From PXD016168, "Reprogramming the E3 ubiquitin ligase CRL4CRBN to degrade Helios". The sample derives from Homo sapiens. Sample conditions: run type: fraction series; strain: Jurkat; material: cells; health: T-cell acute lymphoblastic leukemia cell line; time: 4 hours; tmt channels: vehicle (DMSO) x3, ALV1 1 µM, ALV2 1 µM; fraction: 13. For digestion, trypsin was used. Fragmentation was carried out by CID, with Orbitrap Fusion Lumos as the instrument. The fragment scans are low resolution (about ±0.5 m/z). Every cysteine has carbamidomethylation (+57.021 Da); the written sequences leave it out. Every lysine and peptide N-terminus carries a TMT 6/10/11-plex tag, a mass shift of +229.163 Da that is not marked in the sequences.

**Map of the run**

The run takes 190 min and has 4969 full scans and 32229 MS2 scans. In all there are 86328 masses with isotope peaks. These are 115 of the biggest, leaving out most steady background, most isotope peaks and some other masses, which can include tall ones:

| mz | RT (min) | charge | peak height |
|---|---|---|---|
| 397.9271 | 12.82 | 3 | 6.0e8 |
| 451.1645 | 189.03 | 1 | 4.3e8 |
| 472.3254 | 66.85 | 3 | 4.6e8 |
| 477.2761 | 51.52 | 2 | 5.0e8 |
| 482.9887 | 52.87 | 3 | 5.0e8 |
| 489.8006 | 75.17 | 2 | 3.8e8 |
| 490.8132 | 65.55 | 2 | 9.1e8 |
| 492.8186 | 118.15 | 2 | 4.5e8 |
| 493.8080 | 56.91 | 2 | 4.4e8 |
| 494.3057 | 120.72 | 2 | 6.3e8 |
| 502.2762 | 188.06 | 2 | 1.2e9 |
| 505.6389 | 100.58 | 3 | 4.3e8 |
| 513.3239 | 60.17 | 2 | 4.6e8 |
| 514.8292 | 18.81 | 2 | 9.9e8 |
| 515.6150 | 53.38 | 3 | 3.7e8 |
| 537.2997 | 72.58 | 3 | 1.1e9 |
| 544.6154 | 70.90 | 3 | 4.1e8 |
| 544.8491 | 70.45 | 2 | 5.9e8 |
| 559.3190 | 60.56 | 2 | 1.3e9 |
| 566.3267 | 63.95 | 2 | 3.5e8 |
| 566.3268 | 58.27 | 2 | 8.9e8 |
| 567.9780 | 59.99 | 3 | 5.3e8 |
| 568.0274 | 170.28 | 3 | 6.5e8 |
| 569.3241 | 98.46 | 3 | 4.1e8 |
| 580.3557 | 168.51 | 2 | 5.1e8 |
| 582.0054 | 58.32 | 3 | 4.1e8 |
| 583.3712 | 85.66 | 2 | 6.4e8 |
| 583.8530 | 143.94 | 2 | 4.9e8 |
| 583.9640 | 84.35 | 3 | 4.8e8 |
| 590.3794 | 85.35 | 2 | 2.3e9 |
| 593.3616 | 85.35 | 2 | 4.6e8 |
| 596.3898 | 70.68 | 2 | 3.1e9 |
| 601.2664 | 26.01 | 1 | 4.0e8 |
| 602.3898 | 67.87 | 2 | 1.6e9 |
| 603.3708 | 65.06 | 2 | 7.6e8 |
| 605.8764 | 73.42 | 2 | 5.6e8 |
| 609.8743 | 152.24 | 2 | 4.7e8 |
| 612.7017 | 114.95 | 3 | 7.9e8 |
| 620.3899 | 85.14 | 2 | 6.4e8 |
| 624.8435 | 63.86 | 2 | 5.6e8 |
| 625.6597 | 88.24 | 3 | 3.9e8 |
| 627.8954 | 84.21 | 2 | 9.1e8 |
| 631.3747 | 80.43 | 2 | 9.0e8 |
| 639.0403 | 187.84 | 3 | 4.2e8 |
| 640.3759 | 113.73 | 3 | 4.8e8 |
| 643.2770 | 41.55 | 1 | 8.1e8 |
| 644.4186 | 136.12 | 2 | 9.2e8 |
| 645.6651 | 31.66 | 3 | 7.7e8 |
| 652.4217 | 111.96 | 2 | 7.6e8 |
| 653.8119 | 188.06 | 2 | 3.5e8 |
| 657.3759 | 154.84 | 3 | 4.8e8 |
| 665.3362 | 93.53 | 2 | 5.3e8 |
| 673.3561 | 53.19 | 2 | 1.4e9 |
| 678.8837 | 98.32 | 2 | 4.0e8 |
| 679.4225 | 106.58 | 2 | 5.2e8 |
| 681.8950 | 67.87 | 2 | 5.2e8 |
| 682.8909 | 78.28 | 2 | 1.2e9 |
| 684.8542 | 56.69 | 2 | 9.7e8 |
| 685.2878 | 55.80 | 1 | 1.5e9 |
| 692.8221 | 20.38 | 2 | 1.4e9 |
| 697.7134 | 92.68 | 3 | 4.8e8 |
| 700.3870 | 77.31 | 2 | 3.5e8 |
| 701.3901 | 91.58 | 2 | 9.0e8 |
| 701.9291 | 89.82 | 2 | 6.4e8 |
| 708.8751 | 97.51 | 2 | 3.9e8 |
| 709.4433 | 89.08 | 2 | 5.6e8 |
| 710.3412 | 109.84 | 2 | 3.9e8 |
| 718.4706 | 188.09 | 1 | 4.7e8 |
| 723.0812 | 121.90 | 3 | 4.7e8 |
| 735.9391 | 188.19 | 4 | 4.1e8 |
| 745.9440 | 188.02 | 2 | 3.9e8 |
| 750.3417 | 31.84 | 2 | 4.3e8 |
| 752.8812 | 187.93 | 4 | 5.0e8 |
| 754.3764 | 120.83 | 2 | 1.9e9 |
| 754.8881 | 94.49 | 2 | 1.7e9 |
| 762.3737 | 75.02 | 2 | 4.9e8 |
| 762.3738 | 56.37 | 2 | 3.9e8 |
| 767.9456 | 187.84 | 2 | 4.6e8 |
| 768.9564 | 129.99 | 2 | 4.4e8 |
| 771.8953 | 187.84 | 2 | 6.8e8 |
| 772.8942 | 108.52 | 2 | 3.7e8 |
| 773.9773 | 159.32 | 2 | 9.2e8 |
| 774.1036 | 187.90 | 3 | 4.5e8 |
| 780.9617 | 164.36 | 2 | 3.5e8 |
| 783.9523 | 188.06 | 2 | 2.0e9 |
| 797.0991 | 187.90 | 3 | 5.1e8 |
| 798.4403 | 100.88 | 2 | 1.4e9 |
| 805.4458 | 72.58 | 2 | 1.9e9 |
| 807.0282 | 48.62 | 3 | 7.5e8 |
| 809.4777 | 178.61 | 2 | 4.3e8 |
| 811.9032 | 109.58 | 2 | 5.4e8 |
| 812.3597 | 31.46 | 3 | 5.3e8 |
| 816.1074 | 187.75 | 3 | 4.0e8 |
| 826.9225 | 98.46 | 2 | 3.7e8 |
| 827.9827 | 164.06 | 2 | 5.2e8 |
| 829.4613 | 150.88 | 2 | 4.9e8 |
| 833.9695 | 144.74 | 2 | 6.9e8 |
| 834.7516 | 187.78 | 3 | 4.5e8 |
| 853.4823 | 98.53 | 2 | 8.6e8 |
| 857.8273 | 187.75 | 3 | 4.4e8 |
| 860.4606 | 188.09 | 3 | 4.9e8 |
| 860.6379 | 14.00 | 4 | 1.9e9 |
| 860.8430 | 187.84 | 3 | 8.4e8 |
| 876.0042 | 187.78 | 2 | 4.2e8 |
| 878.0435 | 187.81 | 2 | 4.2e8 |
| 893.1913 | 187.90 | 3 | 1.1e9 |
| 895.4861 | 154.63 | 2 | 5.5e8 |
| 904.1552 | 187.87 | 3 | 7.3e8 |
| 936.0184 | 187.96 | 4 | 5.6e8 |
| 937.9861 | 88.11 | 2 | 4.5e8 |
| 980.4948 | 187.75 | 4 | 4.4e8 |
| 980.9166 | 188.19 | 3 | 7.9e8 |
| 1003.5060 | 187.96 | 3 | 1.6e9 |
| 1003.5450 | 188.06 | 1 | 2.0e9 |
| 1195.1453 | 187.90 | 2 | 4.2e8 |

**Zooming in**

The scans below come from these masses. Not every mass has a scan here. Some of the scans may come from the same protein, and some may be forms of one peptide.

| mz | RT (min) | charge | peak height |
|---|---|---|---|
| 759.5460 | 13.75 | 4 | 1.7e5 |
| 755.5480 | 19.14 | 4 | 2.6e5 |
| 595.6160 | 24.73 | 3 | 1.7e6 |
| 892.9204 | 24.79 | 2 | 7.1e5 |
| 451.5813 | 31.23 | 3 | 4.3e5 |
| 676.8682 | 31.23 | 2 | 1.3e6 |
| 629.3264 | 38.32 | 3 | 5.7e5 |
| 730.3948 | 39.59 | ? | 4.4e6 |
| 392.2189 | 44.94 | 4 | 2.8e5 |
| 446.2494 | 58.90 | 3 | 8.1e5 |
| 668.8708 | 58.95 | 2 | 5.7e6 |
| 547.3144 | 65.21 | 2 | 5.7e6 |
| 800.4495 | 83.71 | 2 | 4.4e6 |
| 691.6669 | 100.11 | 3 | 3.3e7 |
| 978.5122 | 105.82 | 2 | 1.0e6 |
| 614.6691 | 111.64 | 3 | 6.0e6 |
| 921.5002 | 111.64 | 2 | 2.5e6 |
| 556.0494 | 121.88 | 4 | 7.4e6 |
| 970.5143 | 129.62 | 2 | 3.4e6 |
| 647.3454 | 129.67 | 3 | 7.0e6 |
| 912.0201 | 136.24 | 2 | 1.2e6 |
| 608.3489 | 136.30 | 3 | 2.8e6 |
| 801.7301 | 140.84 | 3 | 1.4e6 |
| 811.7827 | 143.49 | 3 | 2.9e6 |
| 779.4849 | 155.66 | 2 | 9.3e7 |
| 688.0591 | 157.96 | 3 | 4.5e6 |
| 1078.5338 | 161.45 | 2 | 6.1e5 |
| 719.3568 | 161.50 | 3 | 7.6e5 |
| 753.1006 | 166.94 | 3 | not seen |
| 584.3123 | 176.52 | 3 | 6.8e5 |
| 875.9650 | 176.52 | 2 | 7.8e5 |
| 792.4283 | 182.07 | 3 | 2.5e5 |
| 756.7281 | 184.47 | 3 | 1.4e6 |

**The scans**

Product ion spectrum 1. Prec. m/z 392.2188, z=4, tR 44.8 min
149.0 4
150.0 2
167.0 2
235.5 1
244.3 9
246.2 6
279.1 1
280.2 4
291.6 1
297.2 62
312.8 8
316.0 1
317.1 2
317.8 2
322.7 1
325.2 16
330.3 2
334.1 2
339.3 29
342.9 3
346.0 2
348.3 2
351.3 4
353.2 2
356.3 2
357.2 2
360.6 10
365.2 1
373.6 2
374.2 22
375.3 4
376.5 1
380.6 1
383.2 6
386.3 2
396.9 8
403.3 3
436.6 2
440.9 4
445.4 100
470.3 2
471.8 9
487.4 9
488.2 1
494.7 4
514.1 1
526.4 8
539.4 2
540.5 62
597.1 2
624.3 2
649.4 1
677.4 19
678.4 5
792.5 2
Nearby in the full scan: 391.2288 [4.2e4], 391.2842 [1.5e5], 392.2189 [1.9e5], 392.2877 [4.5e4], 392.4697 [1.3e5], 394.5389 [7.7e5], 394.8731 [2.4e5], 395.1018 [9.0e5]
Putative IDs:
1) YFHPPAHLQAR (confidence 99%)
Source protein: Muscleblind-like protein 3 (MBNL3, Q9NUK0)
Annotated peaks: {"y4^2": 244.3, "y2": 246.2, "y8^3": 297.2, "y5^2": 312.8, "b3^2": 339.3, "y9^3": 342.9, "b7^3": 360.6, "y3": 374.2, "y3 M+1": 375.3, "y7^2": 396.9, "y8^2": 445.4, "b6^2": 471.8, "y4": 487.4, "y4 M+1": 488.2, "b7^2": 540.5, "b3": 677.4}

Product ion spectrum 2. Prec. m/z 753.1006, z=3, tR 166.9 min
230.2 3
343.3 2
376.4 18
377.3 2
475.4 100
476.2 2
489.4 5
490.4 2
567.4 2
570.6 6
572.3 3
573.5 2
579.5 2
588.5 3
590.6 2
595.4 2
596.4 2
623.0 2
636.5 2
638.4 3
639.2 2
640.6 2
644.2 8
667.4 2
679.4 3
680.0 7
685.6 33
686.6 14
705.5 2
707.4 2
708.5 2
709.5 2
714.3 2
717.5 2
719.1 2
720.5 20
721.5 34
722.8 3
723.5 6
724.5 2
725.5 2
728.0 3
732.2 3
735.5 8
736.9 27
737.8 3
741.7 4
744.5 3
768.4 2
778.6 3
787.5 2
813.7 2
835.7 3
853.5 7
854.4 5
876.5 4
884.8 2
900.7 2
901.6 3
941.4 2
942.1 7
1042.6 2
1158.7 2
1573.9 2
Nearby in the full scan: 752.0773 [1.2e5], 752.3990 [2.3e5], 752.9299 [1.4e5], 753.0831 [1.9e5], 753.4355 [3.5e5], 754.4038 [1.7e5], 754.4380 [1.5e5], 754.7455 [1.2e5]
Putative IDs:
1) EITFPPGSVEASQPVLK (confidence 98%)
Source protein: AT-rich interactive domain-containing protein 1B (ARID1B, Q8NFD5)
Annotated peaks: {"y4^2": 343.3, "y1": 376.4, "y1 M+1": 377.3, "y2": 489.4, "b9^2": 579.5, "y3": 588.5, "b11^2": 679.4, "y4": 685.6, "y4 M+1": 686.6, "b4": 720.5, "b14^2": 835.7}

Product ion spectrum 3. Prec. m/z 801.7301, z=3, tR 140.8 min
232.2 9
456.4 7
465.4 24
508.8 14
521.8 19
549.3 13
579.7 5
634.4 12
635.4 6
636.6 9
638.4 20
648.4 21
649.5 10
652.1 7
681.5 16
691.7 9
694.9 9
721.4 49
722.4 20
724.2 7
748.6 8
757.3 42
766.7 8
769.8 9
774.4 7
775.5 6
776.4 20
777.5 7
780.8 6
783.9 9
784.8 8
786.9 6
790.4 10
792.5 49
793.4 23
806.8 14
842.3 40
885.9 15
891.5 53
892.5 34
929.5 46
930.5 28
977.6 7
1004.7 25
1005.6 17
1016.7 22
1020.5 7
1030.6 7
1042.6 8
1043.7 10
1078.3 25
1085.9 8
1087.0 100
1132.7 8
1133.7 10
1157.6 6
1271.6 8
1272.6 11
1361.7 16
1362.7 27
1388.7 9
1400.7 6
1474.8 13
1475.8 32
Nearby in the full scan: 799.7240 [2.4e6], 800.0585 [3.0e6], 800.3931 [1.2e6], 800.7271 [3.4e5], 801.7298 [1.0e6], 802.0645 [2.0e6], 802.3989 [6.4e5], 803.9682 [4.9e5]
Putative IDs:
1) DGFVQDIQNDIHASSSLN(deam)GR (confidence 90%)
Source protein: Isoform 2 of Acyl-CoA-binding domain-containing protein 5 (ACBD5, Q5T8D3-2) (or a close relative)
Annotated peaks: {"y2": 232.2, "y9^2": 465.4, "y10^2": 521.8, "b3": 549.3, "y6": 634.4, "y6 M+1": 635.4, "y12^2": 636.6, "b4": 648.4, "b4 M+1": 649.5, "b10^2": 681.5, "y7": 721.4, "y7 M+1": 722.4, "y14^2": 757.3, "y8-H2O": 774.4, "b5": 776.4, "b5 M+1": 777.5, "y8": 792.5, "y8 M+1": 793.4, "b12^2": 806.8, "b13^2": 842.3, "b14^2": 885.9, "b6": 891.5, "b6 M+1": 892.5, "y9": 929.5, "y9 M+1": 930.5, "b7": 1004.7, "b7 M+1": 1005.6, "y10": 1042.6, "b8": 1132.7, "y11": 1157.6, "y12": 1271.6, "b10": 1361.7, "b11": 1474.8}

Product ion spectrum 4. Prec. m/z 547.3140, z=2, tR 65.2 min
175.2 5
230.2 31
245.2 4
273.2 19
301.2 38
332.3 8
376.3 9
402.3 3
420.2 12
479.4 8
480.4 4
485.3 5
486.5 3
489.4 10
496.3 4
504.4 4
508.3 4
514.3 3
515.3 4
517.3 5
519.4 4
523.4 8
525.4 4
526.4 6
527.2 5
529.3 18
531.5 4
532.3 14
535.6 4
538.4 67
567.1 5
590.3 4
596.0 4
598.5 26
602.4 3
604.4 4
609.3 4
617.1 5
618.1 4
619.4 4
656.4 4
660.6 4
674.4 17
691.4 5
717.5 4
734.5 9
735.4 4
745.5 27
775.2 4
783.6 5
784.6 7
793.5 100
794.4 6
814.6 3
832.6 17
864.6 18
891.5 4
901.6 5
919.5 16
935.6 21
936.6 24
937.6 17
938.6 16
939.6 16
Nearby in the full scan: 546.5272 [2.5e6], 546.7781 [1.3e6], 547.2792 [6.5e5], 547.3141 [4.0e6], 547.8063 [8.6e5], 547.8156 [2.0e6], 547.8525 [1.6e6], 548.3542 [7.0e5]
Putative IDs:
1) APSLFSSR (confidence 99%)
Source protein: Diacylglycerol kinase epsilon (DGKE, P52429)
Annotated peaks: {"y1": 175.2, "y2-NH3": 245.2, "a1": 273.2, "b1": 301.2, "b3": 485.3, "y4": 496.3, "p-H2O^2": 538.4, "b4": 598.5, "y5": 609.3, "a5": 717.5, "b5": 745.5, "y7": 793.5, "y7 M+1": 794.4, "b6-H2O": 814.6, "b6": 832.6, "b7-H2O": 901.6, "b7": 919.5}

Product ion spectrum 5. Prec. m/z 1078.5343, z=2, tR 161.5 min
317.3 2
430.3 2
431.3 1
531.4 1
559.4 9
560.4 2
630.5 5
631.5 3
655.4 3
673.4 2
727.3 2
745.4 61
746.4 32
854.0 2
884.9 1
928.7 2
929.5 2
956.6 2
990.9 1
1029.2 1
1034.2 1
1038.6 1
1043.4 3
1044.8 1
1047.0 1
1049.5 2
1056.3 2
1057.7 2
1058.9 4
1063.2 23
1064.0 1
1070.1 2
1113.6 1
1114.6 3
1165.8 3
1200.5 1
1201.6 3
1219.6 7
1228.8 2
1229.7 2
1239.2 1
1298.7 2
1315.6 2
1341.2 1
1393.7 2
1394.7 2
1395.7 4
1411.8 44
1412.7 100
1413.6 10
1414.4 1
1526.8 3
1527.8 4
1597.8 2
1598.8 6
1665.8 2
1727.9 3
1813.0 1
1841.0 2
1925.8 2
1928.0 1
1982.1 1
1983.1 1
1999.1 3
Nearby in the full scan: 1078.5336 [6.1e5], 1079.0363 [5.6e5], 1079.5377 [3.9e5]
Putative IDs:
1) SLEADPNSGQSWYFLGR (confidence 99%)
Source protein: Lysine-specific demethylase 6A (KDM6A, O15550) (or a close relative)
Annotated peaks: {"b2": 430.3, "b3": 559.4, "b3 M+1": 560.4, "b4": 630.5, "y5": 655.4, "b5": 745.4, "b5 M+1": 746.4, "b11-NH3": 1298.7, "b11": 1315.6, "y12-NH3": 1394.7, "y12": 1411.8, "y13": 1526.8}

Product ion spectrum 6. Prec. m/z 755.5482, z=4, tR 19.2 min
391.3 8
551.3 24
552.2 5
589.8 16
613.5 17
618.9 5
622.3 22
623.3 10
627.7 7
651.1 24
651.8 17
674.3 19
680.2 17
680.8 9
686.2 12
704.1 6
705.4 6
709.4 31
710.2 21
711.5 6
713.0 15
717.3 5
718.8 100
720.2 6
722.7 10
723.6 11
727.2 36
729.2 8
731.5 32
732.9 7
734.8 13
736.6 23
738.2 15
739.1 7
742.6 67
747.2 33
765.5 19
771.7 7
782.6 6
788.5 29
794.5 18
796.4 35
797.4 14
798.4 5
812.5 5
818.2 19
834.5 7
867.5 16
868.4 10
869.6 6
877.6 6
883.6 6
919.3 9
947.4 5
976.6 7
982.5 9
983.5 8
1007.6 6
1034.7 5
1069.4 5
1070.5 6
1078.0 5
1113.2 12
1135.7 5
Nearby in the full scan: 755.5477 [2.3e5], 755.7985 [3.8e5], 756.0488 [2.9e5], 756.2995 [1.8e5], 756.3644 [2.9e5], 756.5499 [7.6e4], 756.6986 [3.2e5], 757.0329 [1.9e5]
Putative IDs:
1) RYESYGMHSDDDANS(ph)DASSACSER (confidence 25%)
2) RYESYGMHS(ph)DDDANSDASSACSER (confidence 25%)
3) RYES(ph)YGMHSDDDANSDASSACSER (confidence 10%)
Source protein: CLIP-associating protein 2 (CLASP2, O75122), if the peptide is right
Annotated peaks for the first candidate: {"y3": 391.3, "y4": 551.3, "y4 M+1": 552.2, "y5": 622.3, "y5 M+1": 623.3, "b15^3": 680.2, "y6": 709.4, "p-H3PO4^4": 731.5, "b4": 765.5, "y7": 796.4, "y7 M+1": 797.4, "y8": 867.5, "y8 M+1": 868.4, "y9": 982.5}

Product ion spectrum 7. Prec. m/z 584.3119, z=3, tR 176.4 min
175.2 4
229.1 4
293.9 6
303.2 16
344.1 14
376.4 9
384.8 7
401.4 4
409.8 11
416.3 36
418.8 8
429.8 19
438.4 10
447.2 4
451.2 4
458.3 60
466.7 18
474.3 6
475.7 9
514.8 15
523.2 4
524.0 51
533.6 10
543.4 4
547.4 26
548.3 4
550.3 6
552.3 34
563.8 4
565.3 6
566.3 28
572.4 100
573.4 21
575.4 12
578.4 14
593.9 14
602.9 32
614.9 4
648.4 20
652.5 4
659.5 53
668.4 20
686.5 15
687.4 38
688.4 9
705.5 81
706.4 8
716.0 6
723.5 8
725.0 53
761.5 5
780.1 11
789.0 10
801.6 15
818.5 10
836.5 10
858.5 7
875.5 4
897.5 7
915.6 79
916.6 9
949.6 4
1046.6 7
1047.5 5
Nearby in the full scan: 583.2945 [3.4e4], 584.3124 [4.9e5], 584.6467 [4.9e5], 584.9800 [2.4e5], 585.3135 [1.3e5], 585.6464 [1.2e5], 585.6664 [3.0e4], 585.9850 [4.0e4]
Putative IDs:
1) IMVLDGGMGTMIQR (confidence 99%)
Source protein: Methionine synthase (MTR, Q99707)
Annotated peaks: {"y1": 175.2, "y2": 303.2, "y7-H2O^2": 409.8, "y3": 416.3, "y7^2": 418.8, "b6^2": 429.8, "y8-H2O^2": 438.4, "y8^2": 447.2, "b7^2": 458.3, "b2": 474.3, "y9^2": 475.7, "b8-H2O^2": 514.8, "b8^2": 524.0, "y10^2": 533.6, "b9-H2O^2": 543.4, "y4": 547.4, "y4 M+1": 548.3, "b9^2": 552.3, "p-H2O^3": 578.4, "b10-H2O^2": 593.9, "b10^2": 602.9, "y5": 648.4, "b11-H2O^2": 659.5, "b11^2 or b4-H2O": 668.4, "b4": 686.5, "y6-H2O": 687.4, "y6": 705.5, "y6 M+1": 706.4, "b12-H2O^2": 716.0, "b12^2": 725.0, "b13-H2O^2": 780.1, "b13^2": 789.0, "b5": 801.6, "y7-H2O": 818.5, "y7": 836.5, "b6": 858.5, "y8-H2O": 875.5, "b7-H2O": 897.5, "b7": 915.6, "b7 M+1": 916.6, "b8": 1046.6}

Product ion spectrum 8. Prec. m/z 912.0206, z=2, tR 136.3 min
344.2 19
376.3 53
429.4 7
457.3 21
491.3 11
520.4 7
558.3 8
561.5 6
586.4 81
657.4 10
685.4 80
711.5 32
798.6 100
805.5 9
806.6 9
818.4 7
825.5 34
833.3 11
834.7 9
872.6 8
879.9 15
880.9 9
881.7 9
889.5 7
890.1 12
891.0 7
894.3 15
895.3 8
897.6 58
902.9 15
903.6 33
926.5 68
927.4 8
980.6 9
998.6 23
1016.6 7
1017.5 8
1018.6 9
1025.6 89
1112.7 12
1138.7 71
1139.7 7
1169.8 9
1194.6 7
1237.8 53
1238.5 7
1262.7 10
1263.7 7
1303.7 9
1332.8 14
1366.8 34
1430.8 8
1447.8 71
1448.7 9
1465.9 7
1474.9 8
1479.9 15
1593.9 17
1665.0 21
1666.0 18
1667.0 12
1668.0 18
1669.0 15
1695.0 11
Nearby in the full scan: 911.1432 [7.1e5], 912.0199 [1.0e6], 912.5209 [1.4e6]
Putative IDs:
1) NLEVIVTNGYDK (confidence 99%)
Source protein: Isoform 2 of Acyl-CoA-binding domain-containing protein 5 (ACBD5, Q5T8D3-2) (or a close relative)
Annotated peaks: {"b1": 344.2, "y1": 376.3, "a2": 429.4, "b2": 457.3, "y2": 491.3, "a3": 558.3, "b3": 586.4, "a4": 657.4, "b4": 685.4, "y4": 711.5, "b5": 798.6, "y5": 825.5, "b6": 897.6, "p-H2O^2": 902.9, "y6": 926.5, "y6 M+1": 927.4, "b7-H2O": 980.6, "b7": 998.6, "y7": 1025.6, "b8": 1112.7, "y8": 1138.7, "y8 M+1": 1139.7, "b9": 1169.8, "y9": 1237.8, "b10": 1332.8, "y10": 1366.8, "b11-NH3": 1430.8, "b11": 1447.8, "b11 M+1": 1448.7, "y11": 1479.9}

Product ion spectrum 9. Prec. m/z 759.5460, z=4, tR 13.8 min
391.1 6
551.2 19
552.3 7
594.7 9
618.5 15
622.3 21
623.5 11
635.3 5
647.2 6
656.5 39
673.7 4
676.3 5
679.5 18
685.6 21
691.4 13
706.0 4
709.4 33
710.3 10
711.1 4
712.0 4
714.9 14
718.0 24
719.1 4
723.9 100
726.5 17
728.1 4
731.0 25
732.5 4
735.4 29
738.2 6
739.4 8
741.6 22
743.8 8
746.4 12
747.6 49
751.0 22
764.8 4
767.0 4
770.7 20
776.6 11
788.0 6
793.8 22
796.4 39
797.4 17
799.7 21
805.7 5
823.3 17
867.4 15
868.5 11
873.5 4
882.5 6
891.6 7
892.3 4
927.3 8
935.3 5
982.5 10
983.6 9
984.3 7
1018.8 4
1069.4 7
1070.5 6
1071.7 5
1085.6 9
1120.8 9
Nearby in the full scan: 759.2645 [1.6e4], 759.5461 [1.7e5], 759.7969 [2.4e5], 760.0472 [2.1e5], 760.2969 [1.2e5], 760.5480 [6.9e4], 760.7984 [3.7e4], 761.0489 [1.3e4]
Putative IDs:
1) RYESYGM(ox)HS(ph)DDDANSDASSACSER (confidence 40%)
2) RYESYGM(ox)HSDDDANS(ph)DASSACSER (confidence 30%)
Source protein: CLIP-associating protein 2 (CLASP2, O75122), if the peptide is right
Annotated peaks for the first candidate: {"y3": 391.1, "y4": 551.2, "y4 M+1": 552.3, "y5": 622.3, "y5 M+1": 623.5, "b14^3": 656.5, "y13^2 or b15^3": 685.6, "y6-H2O or b16-H3PO4^3": 691.4, "y6": 709.4, "y6 M+1": 710.3, "b16^3": 723.9, "p-H3PO4^4": 735.4, "b17^3": 747.6, "b18^3 or b10^2": 776.6, "y7": 796.4, "y7 M+1": 797.4, "y8": 867.4, "b12^2": 891.6, "y9": 982.5, "y10": 1069.4, "y10 M+1": 1070.5, "b17^2": 1120.8}

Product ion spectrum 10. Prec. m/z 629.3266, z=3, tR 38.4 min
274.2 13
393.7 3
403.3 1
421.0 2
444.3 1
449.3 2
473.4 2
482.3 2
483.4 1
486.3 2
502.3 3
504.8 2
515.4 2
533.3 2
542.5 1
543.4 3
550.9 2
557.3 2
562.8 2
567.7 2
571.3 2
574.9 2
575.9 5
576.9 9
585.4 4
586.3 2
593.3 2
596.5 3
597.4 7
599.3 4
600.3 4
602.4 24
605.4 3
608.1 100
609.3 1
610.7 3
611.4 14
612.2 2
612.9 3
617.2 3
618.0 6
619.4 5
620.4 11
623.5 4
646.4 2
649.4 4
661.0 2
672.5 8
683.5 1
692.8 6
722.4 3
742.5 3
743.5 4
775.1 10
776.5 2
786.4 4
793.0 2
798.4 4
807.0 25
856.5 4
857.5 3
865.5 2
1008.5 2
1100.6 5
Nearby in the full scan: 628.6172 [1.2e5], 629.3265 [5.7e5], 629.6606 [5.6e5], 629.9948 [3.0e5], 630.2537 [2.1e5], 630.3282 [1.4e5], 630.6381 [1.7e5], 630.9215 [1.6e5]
Putative IDs:
1) TLVEANNEHM(ox)VEVR (confidence 99%)
Source protein: Lysine-specific demethylase 6A (KDM6A, O15550) (or a close relative)
Annotated peaks: {"y2": 274.2, "y6^2": 393.7, "b7^2": 486.3, "y4": 502.3, "b3": 543.4, "b8^2": 550.9, "y10^2": 608.1, "b9^2": 619.4, "y5": 649.4, "b4 or y11^2": 672.5, "b11^2": 742.5, "b5": 743.5, "y6": 786.4, "b12^2": 807.0, "b13^2": 856.5, "b8": 1100.6}

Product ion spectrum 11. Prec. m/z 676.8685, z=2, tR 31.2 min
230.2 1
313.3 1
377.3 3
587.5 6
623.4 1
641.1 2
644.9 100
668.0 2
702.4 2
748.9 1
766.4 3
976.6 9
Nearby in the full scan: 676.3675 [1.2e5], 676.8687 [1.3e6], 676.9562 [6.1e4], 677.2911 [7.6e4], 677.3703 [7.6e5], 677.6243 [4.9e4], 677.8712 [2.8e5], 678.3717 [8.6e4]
Putative IDs:
1) M(ox)PYEPNK (confidence 90%)
Source protein: AT-rich interactive domain-containing protein 1B (ARID1B, Q8NFD5)
Annotated peaks: {"b1": 377.3, "y3": 587.5, "b4": 766.4, "y6": 976.6}

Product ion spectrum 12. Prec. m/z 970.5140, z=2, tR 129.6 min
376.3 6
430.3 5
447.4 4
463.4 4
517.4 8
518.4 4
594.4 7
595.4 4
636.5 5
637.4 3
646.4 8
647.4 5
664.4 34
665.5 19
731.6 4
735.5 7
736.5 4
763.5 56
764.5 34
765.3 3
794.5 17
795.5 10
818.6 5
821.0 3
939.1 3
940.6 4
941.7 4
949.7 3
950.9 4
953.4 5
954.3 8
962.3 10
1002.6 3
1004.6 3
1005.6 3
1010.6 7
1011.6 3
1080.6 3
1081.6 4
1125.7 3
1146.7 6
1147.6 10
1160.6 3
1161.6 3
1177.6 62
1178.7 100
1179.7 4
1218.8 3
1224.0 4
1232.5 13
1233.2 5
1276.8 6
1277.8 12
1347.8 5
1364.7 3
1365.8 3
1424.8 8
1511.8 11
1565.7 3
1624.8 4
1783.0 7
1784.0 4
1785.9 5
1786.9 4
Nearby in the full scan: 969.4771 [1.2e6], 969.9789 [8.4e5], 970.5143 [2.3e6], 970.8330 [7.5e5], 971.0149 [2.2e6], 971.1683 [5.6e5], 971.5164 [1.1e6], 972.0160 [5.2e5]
Putative IDs:
1) SLSFVPGNDAEMSK (confidence 99%)
Source protein: AT-rich interactive domain-containing protein 1B (ARID1B, Q8NFD5)
Annotated peaks: {"y1": 376.3, "b2": 430.3, "y2": 463.4, "b3": 517.4, "y3": 594.4, "a4": 636.5, "b4-H2O": 646.4, "b4": 664.4, "b4 M+1": 665.5, "a5": 735.5, "b5": 763.5, "b5 M+1": 764.5, "y5": 794.5, "y5 M+1": 795.5, "p-NH3^2": 962.3, "y8": 1080.6, "b9": 1146.7, "y9-NH3": 1160.6, "y9": 1177.6, "y10": 1276.8}

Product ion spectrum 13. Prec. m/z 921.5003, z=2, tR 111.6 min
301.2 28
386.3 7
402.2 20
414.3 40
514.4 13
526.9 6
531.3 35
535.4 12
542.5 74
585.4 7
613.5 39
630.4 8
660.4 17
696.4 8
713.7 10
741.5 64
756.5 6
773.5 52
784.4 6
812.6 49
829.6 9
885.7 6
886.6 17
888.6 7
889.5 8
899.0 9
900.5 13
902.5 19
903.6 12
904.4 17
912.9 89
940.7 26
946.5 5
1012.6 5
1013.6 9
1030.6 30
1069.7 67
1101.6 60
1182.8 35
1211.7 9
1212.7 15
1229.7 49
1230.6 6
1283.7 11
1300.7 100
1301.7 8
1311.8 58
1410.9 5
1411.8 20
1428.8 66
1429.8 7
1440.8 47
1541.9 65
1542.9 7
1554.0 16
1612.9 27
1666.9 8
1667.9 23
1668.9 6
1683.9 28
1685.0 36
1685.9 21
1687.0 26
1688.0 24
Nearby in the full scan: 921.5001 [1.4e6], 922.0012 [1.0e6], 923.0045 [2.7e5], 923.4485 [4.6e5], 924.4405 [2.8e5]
Putative IDs:
1) ALQAQAQELEELNR (confidence 99%)
Source protein: Ras association domain-containing protein 7 (RASSF7, Q02833)
Annotated peaks: {"b1": 301.2, "a2": 386.3, "y3": 402.2, "b2": 414.3, "y4-NH3 or a3": 514.4, "y4": 531.3, "b3": 542.5, "a4": 585.4, "b4": 613.5, "y5": 660.4, "a5": 713.7, "b5": 741.5, "y6-NH3": 756.5, "y6": 773.5, "b6": 812.6, "y7-NH3": 885.7, "y7": 902.5, "y7 M+1": 903.6, "p-H2O^2": 912.9, "b7": 940.7, "y8-H2O": 1012.6, "y8-NH3": 1013.6, "y8": 1030.6, "b8": 1069.7, "y9": 1101.6, "b9": 1182.8, "y10-H2O": 1211.7, "y10-NH3": 1212.7, "y10": 1229.7, "y10 M+1": 1230.6, "y11-NH3": 1283.7, "y11": 1300.7, "y11 M+1": 1301.7, "b10": 1311.8, "y12-H2O": 1410.9, "y12-NH3": 1411.8, "y12": 1428.8, "y12 M+1": 1429.8, "b11": 1440.8, "y13": 1541.9, "y13 M+1": 1542.9, "b12": 1554.0, "b13": 1667.9, "b13 M+1": 1668.9}

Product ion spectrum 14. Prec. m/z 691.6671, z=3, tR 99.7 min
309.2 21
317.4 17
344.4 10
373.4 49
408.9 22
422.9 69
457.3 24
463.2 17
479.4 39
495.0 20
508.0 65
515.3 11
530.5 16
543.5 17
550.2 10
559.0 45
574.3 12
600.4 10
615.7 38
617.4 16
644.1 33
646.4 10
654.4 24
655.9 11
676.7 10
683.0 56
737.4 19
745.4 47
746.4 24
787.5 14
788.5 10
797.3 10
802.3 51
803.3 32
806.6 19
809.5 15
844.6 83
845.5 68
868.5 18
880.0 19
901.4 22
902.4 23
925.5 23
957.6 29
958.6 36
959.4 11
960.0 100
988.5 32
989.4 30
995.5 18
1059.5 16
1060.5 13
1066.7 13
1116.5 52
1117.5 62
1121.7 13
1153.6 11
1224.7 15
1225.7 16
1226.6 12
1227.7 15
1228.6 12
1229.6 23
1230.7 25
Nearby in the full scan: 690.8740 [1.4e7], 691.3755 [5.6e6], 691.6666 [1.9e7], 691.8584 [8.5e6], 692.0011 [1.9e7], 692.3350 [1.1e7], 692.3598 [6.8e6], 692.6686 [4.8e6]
Putative IDs:
1) LNCQVIGASVDSHFCH (confidence 99%)
Source protein: Peroxiredoxin-1 (PRDX1, Q06830)
Annotated peaks: {"y5^2": 344.4, "b2": 457.3, "y3": 463.2, "y8^2": 495.0, "b7^2": 508.0, "y9^2": 530.5, "b8^2": 543.5, "y10^2": 559.0, "y4 or b3-NH3": 600.4, "y11^2": 615.7, "b3": 617.4, "b12^2": 737.4, "b4": 745.4, "b4 M+1": 746.4, "y6": 802.3, "y6 M+1": 803.3, "b5": 844.6, "y7": 901.4, "b6": 957.6, "y8": 988.5, "y9": 1059.5, "y9 M+1": 1060.5, "y10": 1116.5, "y11": 1229.6}

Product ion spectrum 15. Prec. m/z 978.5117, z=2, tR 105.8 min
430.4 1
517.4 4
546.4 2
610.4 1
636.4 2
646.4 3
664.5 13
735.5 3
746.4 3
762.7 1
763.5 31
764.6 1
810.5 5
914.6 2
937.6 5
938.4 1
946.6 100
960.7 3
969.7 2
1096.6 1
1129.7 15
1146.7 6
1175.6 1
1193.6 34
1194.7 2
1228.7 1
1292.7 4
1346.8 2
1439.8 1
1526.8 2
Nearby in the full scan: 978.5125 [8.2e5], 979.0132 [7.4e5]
Against scan 12, this peptide measures about 16.00 Da heavier. Recurring here: that scan's b2, b3, b4, b5 and b9. Shifted by that mass: scan 12's y3 to 610.4, y5 to 810.5, y9 to 1193.6, y10 to 1292.7.
Putative IDs:
1) SLSFVPGNDAEM(ox)SK (confidence 99%)
Source protein: AT-rich interactive domain-containing protein 1B (ARID1B, Q8NFD5)
Annotated peaks: {"b2": 430.4, "b3": 517.4, "y3": 610.4, "b4-H2O": 646.4, "b4": 664.5, "a5": 735.5, "b5-NH3": 746.4, "b5": 763.5, "b5 M+1": 764.6, "y5": 810.5, "p-H2O^2": 969.7, "b9-NH3": 1129.7, "b9": 1146.7, "y9-H2O": 1175.6, "y9": 1193.6, "y9 M+1": 1194.7, "y10": 1292.7, "b11": 1346.8}

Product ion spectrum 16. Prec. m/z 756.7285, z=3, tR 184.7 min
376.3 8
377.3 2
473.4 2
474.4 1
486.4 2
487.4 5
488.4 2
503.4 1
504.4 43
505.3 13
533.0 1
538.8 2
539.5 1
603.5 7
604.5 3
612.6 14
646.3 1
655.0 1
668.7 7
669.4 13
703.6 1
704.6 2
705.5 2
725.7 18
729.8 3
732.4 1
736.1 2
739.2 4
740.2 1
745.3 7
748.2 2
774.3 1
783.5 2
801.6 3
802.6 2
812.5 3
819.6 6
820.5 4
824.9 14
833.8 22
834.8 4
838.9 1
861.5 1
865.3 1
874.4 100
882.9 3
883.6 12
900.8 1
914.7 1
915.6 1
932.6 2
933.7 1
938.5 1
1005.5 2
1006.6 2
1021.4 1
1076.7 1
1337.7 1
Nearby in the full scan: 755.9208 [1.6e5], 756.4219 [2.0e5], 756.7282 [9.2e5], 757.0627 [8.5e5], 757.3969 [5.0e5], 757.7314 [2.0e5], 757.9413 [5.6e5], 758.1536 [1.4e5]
Putative IDs:
1) TDSDEEVAM(ox)LLDTVQK (confidence 99%)
Source protein: Condensin-2 complex subunit G2 (NCAPG2, Q86XI2)
Annotated peaks: {"y1": 376.3, "y1 M+1": 377.3, "y2-H2O": 486.4, "y2-NH3": 487.4, "y2-NH3 M+1": 488.4, "y2": 504.4, "b8^2": 538.8, "y3": 603.5, "y3 M+1": 604.5, "b9^2": 612.6, "b10^2": 668.7, "y4": 704.6, "b11^2": 725.7, "y5-H2O": 801.6, "y5": 819.6, "y5 M+1": 820.5, "b13-H2O^2 or b13-NH3^2": 824.9, "b13^2": 833.8, "b14-H2O^2": 874.4, "b14^2": 882.9}

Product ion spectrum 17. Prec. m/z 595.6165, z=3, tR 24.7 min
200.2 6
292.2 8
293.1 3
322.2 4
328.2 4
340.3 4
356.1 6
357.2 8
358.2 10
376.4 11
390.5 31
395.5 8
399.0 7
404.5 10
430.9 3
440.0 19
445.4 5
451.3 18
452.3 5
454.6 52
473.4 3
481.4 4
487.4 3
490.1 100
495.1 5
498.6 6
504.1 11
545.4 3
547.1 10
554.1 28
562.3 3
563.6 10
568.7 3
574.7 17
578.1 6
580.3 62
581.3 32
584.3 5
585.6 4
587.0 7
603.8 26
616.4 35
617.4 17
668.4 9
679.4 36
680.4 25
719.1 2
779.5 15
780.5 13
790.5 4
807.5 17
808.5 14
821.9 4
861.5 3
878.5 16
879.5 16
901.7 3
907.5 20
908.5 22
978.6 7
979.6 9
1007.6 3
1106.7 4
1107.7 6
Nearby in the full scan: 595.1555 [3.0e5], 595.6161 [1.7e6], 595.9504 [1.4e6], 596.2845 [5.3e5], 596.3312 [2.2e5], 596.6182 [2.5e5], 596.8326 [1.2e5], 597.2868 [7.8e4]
Putative IDs:
1) EQEYQAQVEEM(ox)R (confidence 99%)
Source protein: Citron Rho-interacting kinase (CIT, O14578)
Annotated peaks: {"y2": 322.2, "y5^2": 340.3, "b4^2": 390.5, "y6^2": 404.5, "y7^2": 440.0, "y3": 451.3, "y3 M+1": 452.3, "b5^2": 454.6, "b2": 487.4, "b6^2": 490.1, "y8^2": 504.1, "b7^2": 554.1, "y4-H2O": 562.3, "y4": 580.3, "b8^2": 603.8, "b3": 616.4, "b3 M+1": 617.4, "y5": 679.4, "b4": 779.5, "y6": 807.5, "y7-NH3": 861.5, "y7": 878.5, "a5": 879.5, "b5": 907.5, "b6": 978.6, "b7": 1106.7}

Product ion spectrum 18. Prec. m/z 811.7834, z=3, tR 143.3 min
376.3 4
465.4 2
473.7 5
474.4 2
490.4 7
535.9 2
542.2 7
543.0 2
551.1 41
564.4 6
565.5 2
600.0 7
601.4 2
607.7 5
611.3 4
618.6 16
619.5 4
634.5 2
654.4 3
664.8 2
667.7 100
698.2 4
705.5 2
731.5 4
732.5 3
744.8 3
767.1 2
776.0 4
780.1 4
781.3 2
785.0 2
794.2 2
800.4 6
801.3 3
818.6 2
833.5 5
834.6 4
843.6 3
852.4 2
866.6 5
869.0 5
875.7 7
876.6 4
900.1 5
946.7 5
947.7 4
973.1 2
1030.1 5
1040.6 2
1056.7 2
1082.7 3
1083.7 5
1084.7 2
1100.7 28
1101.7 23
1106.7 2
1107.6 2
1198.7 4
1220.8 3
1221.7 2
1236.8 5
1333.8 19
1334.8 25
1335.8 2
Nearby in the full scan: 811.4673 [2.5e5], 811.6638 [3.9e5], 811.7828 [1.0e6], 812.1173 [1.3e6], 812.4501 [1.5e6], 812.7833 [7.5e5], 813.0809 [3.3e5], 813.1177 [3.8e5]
Putative IDs:
1) YLQAQLCNLPQGSLQNK (confidence 99%)
Source protein: Lysine-specific demethylase 6A (KDM6A, O15550)
Annotated peaks: {"y1": 376.3, "y2": 490.4, "y8^2": 551.1, "y3-NH3": 601.4, "y3": 618.6, "y3 M+1": 619.5, "b3": 634.5, "b9^2": 667.7, "b4": 705.5, "y4": 731.5, "b11^2": 780.1, "y5": 818.6, "b5": 833.5, "y6": 875.7, "y6 M+1": 876.6, "b6": 946.7, "b6 M+1": 947.7, "y8": 1100.7, "y8 M+1": 1101.7, "b7": 1106.7, "b8": 1220.8, "b8 M+1": 1221.7, "b9": 1333.8}

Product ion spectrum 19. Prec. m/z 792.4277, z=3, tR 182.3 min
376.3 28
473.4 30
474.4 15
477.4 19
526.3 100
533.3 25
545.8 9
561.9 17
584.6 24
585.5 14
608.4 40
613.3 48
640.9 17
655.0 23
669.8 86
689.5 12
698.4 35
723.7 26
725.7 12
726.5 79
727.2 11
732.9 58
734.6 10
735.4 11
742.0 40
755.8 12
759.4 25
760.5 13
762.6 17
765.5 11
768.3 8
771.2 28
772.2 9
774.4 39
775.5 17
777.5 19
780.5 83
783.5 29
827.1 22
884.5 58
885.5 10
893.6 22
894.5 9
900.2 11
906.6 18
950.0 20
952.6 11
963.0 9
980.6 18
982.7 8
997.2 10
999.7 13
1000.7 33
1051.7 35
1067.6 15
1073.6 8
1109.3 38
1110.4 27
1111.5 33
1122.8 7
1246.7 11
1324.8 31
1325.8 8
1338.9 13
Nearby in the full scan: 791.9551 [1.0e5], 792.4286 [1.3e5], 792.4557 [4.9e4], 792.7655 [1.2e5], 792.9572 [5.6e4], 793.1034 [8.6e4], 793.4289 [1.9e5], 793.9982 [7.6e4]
Putative IDs:
1) YKWDAWSSLGDMTK (confidence 99%)
Source protein: Isoform 2 of Acyl-CoA-binding domain-containing protein 5 (ACBD5, Q5T8D3-2) (or a close relative)
Annotated peaks: {"y1": 376.3, "y2": 477.4, "b4^2": 526.3, "b5^2": 561.9, "y3": 608.4, "b6^2": 655.0, "b7-H2O^2": 689.5, "b7^2": 698.4, "b8^2": 742.0, "y5": 780.5, "b10^2": 827.1, "b11^2": 884.5, "y6": 893.6, "y6 M+1": 894.5, "b12^2": 950.0, "y7": 980.6, "b13^2": 1000.7, "b4": 1051.7, "y8": 1067.6, "b5": 1122.8, "y10": 1324.8, "y10 M+1": 1325.8}

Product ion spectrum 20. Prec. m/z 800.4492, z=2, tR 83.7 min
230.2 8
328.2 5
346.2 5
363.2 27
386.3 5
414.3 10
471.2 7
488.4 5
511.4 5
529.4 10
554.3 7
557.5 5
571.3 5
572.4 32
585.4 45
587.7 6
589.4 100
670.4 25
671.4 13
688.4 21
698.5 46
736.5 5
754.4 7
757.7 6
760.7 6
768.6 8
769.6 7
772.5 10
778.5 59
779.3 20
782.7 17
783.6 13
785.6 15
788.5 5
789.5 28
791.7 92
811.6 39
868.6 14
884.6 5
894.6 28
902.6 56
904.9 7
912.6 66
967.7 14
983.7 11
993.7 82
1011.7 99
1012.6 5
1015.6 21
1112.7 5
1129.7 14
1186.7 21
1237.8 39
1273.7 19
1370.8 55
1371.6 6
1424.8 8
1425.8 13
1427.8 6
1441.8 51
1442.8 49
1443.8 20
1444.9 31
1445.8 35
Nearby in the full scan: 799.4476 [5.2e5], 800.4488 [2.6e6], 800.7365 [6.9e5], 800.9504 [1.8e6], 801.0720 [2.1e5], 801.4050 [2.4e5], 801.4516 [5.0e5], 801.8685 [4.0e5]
Putative IDs:
1) PSGNILTVPETSR (confidence 99%)
Source protein: Lysine-specific demethylase 6A (KDM6A, O15550)
Annotated peaks: {"y3-NH3": 346.2, "y3": 363.2, "a2": 386.3, "b2": 414.3, "b3": 471.2, "a4": 557.5, "y5-H2O": 571.3, "y5-NH3": 572.4, "b4": 585.4, "y5": 589.4, "a5 or y6-H2O": 670.4, "y6": 688.4, "b5": 698.5, "y7-NH3": 772.5, "y7": 789.5, "p-H2O^2": 791.7, "b6": 811.6, "b7-H2O": 894.6, "y8": 902.6, "b7": 912.6, "a8": 983.7, "b8-H2O": 993.7, "b8": 1011.7, "b8 M+1": 1012.6, "y9": 1015.6, "y10-NH3": 1112.7, "y10": 1129.7, "y11": 1186.7, "b10": 1237.8, "y12": 1273.7, "b12": 1425.8}

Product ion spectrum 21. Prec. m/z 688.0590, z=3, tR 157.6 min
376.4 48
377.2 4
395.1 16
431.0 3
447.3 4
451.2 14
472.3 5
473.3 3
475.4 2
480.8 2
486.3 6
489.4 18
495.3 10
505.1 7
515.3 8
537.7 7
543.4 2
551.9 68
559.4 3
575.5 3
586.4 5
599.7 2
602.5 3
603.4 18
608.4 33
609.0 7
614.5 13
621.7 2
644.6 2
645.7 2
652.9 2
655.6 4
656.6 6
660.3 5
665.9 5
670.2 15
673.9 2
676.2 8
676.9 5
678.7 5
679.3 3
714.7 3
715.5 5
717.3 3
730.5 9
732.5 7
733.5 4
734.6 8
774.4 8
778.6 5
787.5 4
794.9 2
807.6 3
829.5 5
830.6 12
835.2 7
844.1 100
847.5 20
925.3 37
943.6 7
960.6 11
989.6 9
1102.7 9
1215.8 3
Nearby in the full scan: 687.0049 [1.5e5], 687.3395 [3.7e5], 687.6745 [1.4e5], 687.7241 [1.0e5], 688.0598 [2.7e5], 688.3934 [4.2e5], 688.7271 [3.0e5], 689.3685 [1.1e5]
Putative IDs:
1) SVVVCSQLLDENLK (confidence 99%)
Source protein: Methionine synthase (MTR, Q99707)
Annotated peaks: {"y1": 376.4, "y1 M+1": 377.2, "y2-NH3": 472.3, "y6^2": 480.8, "y2": 489.4, "b7^2": 495.3, "b3": 515.3, "b8^2": 551.9, "y3": 603.4, "b9^2": 608.4, "b4": 614.5, "b10^2": 665.9, "y4-NH3": 715.5, "b11^2": 730.5, "y4": 732.5, "y4 M+1": 733.5, "b5 or y11^2": 774.4, "b12^2": 787.5, "y5-H2O": 829.5, "y5-NH3": 830.6, "b13^2": 844.1, "y5": 847.5, "y6-NH3": 943.6, "y6": 960.6, "b7": 989.6, "b8": 1102.7, "b9": 1215.8}

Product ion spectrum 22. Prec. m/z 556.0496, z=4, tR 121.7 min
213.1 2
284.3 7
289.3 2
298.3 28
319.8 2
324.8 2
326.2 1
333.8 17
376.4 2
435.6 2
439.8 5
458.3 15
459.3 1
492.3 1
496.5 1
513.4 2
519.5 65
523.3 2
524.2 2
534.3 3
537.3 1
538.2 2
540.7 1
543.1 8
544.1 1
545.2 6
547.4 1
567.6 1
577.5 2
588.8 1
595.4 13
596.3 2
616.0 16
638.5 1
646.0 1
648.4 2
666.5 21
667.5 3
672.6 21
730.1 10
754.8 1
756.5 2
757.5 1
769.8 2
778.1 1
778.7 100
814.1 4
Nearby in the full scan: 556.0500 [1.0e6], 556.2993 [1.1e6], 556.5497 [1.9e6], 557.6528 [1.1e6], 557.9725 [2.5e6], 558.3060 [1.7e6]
Putative IDs:
1) IDHAPDLPRPEVCFIGR (confidence 99%)
Source protein: GTP-binding protein 8 (GTPBP8, Q8N3Z3)
Annotated peaks: {"b3^2": 298.3, "b4^2": 333.8, "y6^2": 376.4, "b6^2": 439.8, "b2": 458.3, "b2 M+1": 459.3, "y13^3": 519.5, "y14^3": 543.1, "b8^2": 545.2, "b3": 595.4, "b3 M+1": 596.3, "y10^2": 616.0, "b4": 666.5, "b4 M+1": 667.5, "y11^2": 672.6, "y12^2": 730.1, "y13^2": 778.7, "y14^2": 814.1}

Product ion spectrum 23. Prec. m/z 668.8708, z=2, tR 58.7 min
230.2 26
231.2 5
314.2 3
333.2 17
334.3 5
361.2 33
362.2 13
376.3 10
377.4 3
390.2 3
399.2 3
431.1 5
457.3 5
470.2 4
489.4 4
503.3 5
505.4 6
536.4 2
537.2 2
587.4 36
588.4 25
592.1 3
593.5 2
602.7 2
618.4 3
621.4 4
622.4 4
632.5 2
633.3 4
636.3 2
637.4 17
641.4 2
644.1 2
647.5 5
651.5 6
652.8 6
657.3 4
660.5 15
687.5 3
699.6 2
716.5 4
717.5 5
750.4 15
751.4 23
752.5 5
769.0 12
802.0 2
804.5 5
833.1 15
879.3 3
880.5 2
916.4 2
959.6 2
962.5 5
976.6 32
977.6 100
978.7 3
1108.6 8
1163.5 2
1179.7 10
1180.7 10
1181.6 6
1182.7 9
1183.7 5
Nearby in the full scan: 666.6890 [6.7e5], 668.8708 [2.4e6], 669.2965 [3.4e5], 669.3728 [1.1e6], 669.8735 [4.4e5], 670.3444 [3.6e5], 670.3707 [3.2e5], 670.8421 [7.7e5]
Relative to scan 11, this peptide measures about 16.00 Da lighter. Shared peaks include that scan's y3 and y6. Moved by the same mass: scan 11's b1 to 361.2, b4 to 750.4.
Putative IDs:
1) MPYEPNK (confidence 95%)
Source protein: AT-rich interactive domain-containing protein 1B (ARID1B, Q8NFD5)
Annotated peaks: {"a1": 333.2, "b1": 361.2, "y1": 376.3, "y1 M+1": 377.4, "y3": 587.4, "a3": 593.5, "b3": 621.4, "y4": 716.5, "b4": 750.4, "y6-NH3": 959.6, "y6": 976.6}

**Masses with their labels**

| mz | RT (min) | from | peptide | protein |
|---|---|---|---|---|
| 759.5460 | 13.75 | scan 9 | RYESYGM(ox)HS(ph)DDDANSDASSACSER (only a guess) | CLASP2, if the peptide is right |
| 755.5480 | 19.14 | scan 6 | RYESYGMHSDDDANS(ph)DASSACSER (only a guess) | CLASP2, if the peptide is right |
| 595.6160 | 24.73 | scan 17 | EQEYQAQVEEM(ox)R | CIT |
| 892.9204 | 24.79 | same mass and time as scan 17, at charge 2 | EQEYQAQVEEM(ox)R | CIT |
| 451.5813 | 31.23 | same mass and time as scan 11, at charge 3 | M(ox)PYEPNK | ARID1B |
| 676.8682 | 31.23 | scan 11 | M(ox)PYEPNK | ARID1B |
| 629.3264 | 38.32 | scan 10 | TLVEANNEHM(ox)VEVR | KDM6A (or a close relative) |
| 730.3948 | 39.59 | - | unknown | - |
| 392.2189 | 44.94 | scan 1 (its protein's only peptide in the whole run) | YFHPPAHLQAR | MBNL3 (rests on one peptide) |
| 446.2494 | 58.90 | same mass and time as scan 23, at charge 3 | MPYEPNK | ARID1B |
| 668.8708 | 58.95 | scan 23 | MPYEPNK | ARID1B |
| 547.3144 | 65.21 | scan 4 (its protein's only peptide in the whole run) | APSLFSSR | DGKE (rests on one peptide) |
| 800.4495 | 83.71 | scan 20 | PSGNILTVPETSR | KDM6A |
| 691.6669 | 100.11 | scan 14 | LNCQVIGASVDSHFCH | PRDX1 |
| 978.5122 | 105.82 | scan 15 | SLSFVPGNDAEM(ox)SK | ARID1B |
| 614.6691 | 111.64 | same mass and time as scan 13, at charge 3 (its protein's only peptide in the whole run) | ALQAQAQELEELNR | RASSF7 (rests on one peptide) |
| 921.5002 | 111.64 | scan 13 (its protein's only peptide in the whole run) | ALQAQAQELEELNR | RASSF7 (rests on one peptide) |
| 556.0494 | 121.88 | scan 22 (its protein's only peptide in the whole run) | IDHAPDLPRPEVCFIGR | GTPBP8 (rests on one peptide) |
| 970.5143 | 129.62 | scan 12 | SLSFVPGNDAEMSK | ARID1B |
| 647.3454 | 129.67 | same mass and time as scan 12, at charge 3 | SLSFVPGNDAEMSK | ARID1B |
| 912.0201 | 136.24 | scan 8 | NLEVIVTNGYDK | ACBD5 (or a close relative) |
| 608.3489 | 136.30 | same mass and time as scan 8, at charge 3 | NLEVIVTNGYDK | ACBD5 (or a close relative) |
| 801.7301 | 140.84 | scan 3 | DGFVQDIQNDIHASSSLN(deam)GR | ACBD5 (or a close relative) |
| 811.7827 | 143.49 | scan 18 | YLQAQLCNLPQGSLQNK | KDM6A |
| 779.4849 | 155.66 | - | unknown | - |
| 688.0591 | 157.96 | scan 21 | SVVVCSQLLDENLK | MTR |
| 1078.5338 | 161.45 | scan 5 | SLEADPNSGQSWYFLGR | KDM6A (or a close relative) |
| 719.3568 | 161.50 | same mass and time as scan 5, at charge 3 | SLEADPNSGQSWYFLGR | KDM6A (or a close relative) |
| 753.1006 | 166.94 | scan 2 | EITFPPGSVEASQPVLK | ARID1B |
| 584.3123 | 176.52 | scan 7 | IMVLDGGMGTMIQR | MTR |
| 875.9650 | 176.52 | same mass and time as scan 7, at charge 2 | IMVLDGGMGTMIQR | MTR |
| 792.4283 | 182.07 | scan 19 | YKWDAWSSLGDMTK | ACBD5 (or a close relative) |
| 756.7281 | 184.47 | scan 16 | TDSDEEVAM(ox)LLDTVQK | NCAPG2 |

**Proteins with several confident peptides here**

- Scans 2, 11, 12, 15 and 23: 3 peptides of AT-rich interactive domain-containing protein 1B (ARID1B, Q8NFD5). These scans cover residues 1343-1349, 1675-1691 and 2024-2037 of its 2319 residues.
- Scans 3, 8 and 19: 3 peptides of Isoform 2 of Acyl-CoA-binding domain-containing protein 5 (ACBD5, Q5T8D3-2). These scans cover residues 64-77 and 186-217 of its 490 residues. Each could also come from a close relative.
- Scans 5, 10, 18 and 20: 4 peptides of Lysine-specific demethylase 6A (KDM6A, O15550). These scans cover residues 276-292, 396-412, 720-732 and 988-1001 of its 1401 residues. 2 of the peptides could also come from a close relative.
- Scans 7 and 21: 2 peptides of Methionine synthase (MTR, Q99707). These scans cover residues 30-43 and 889-902 of its 1265 residues.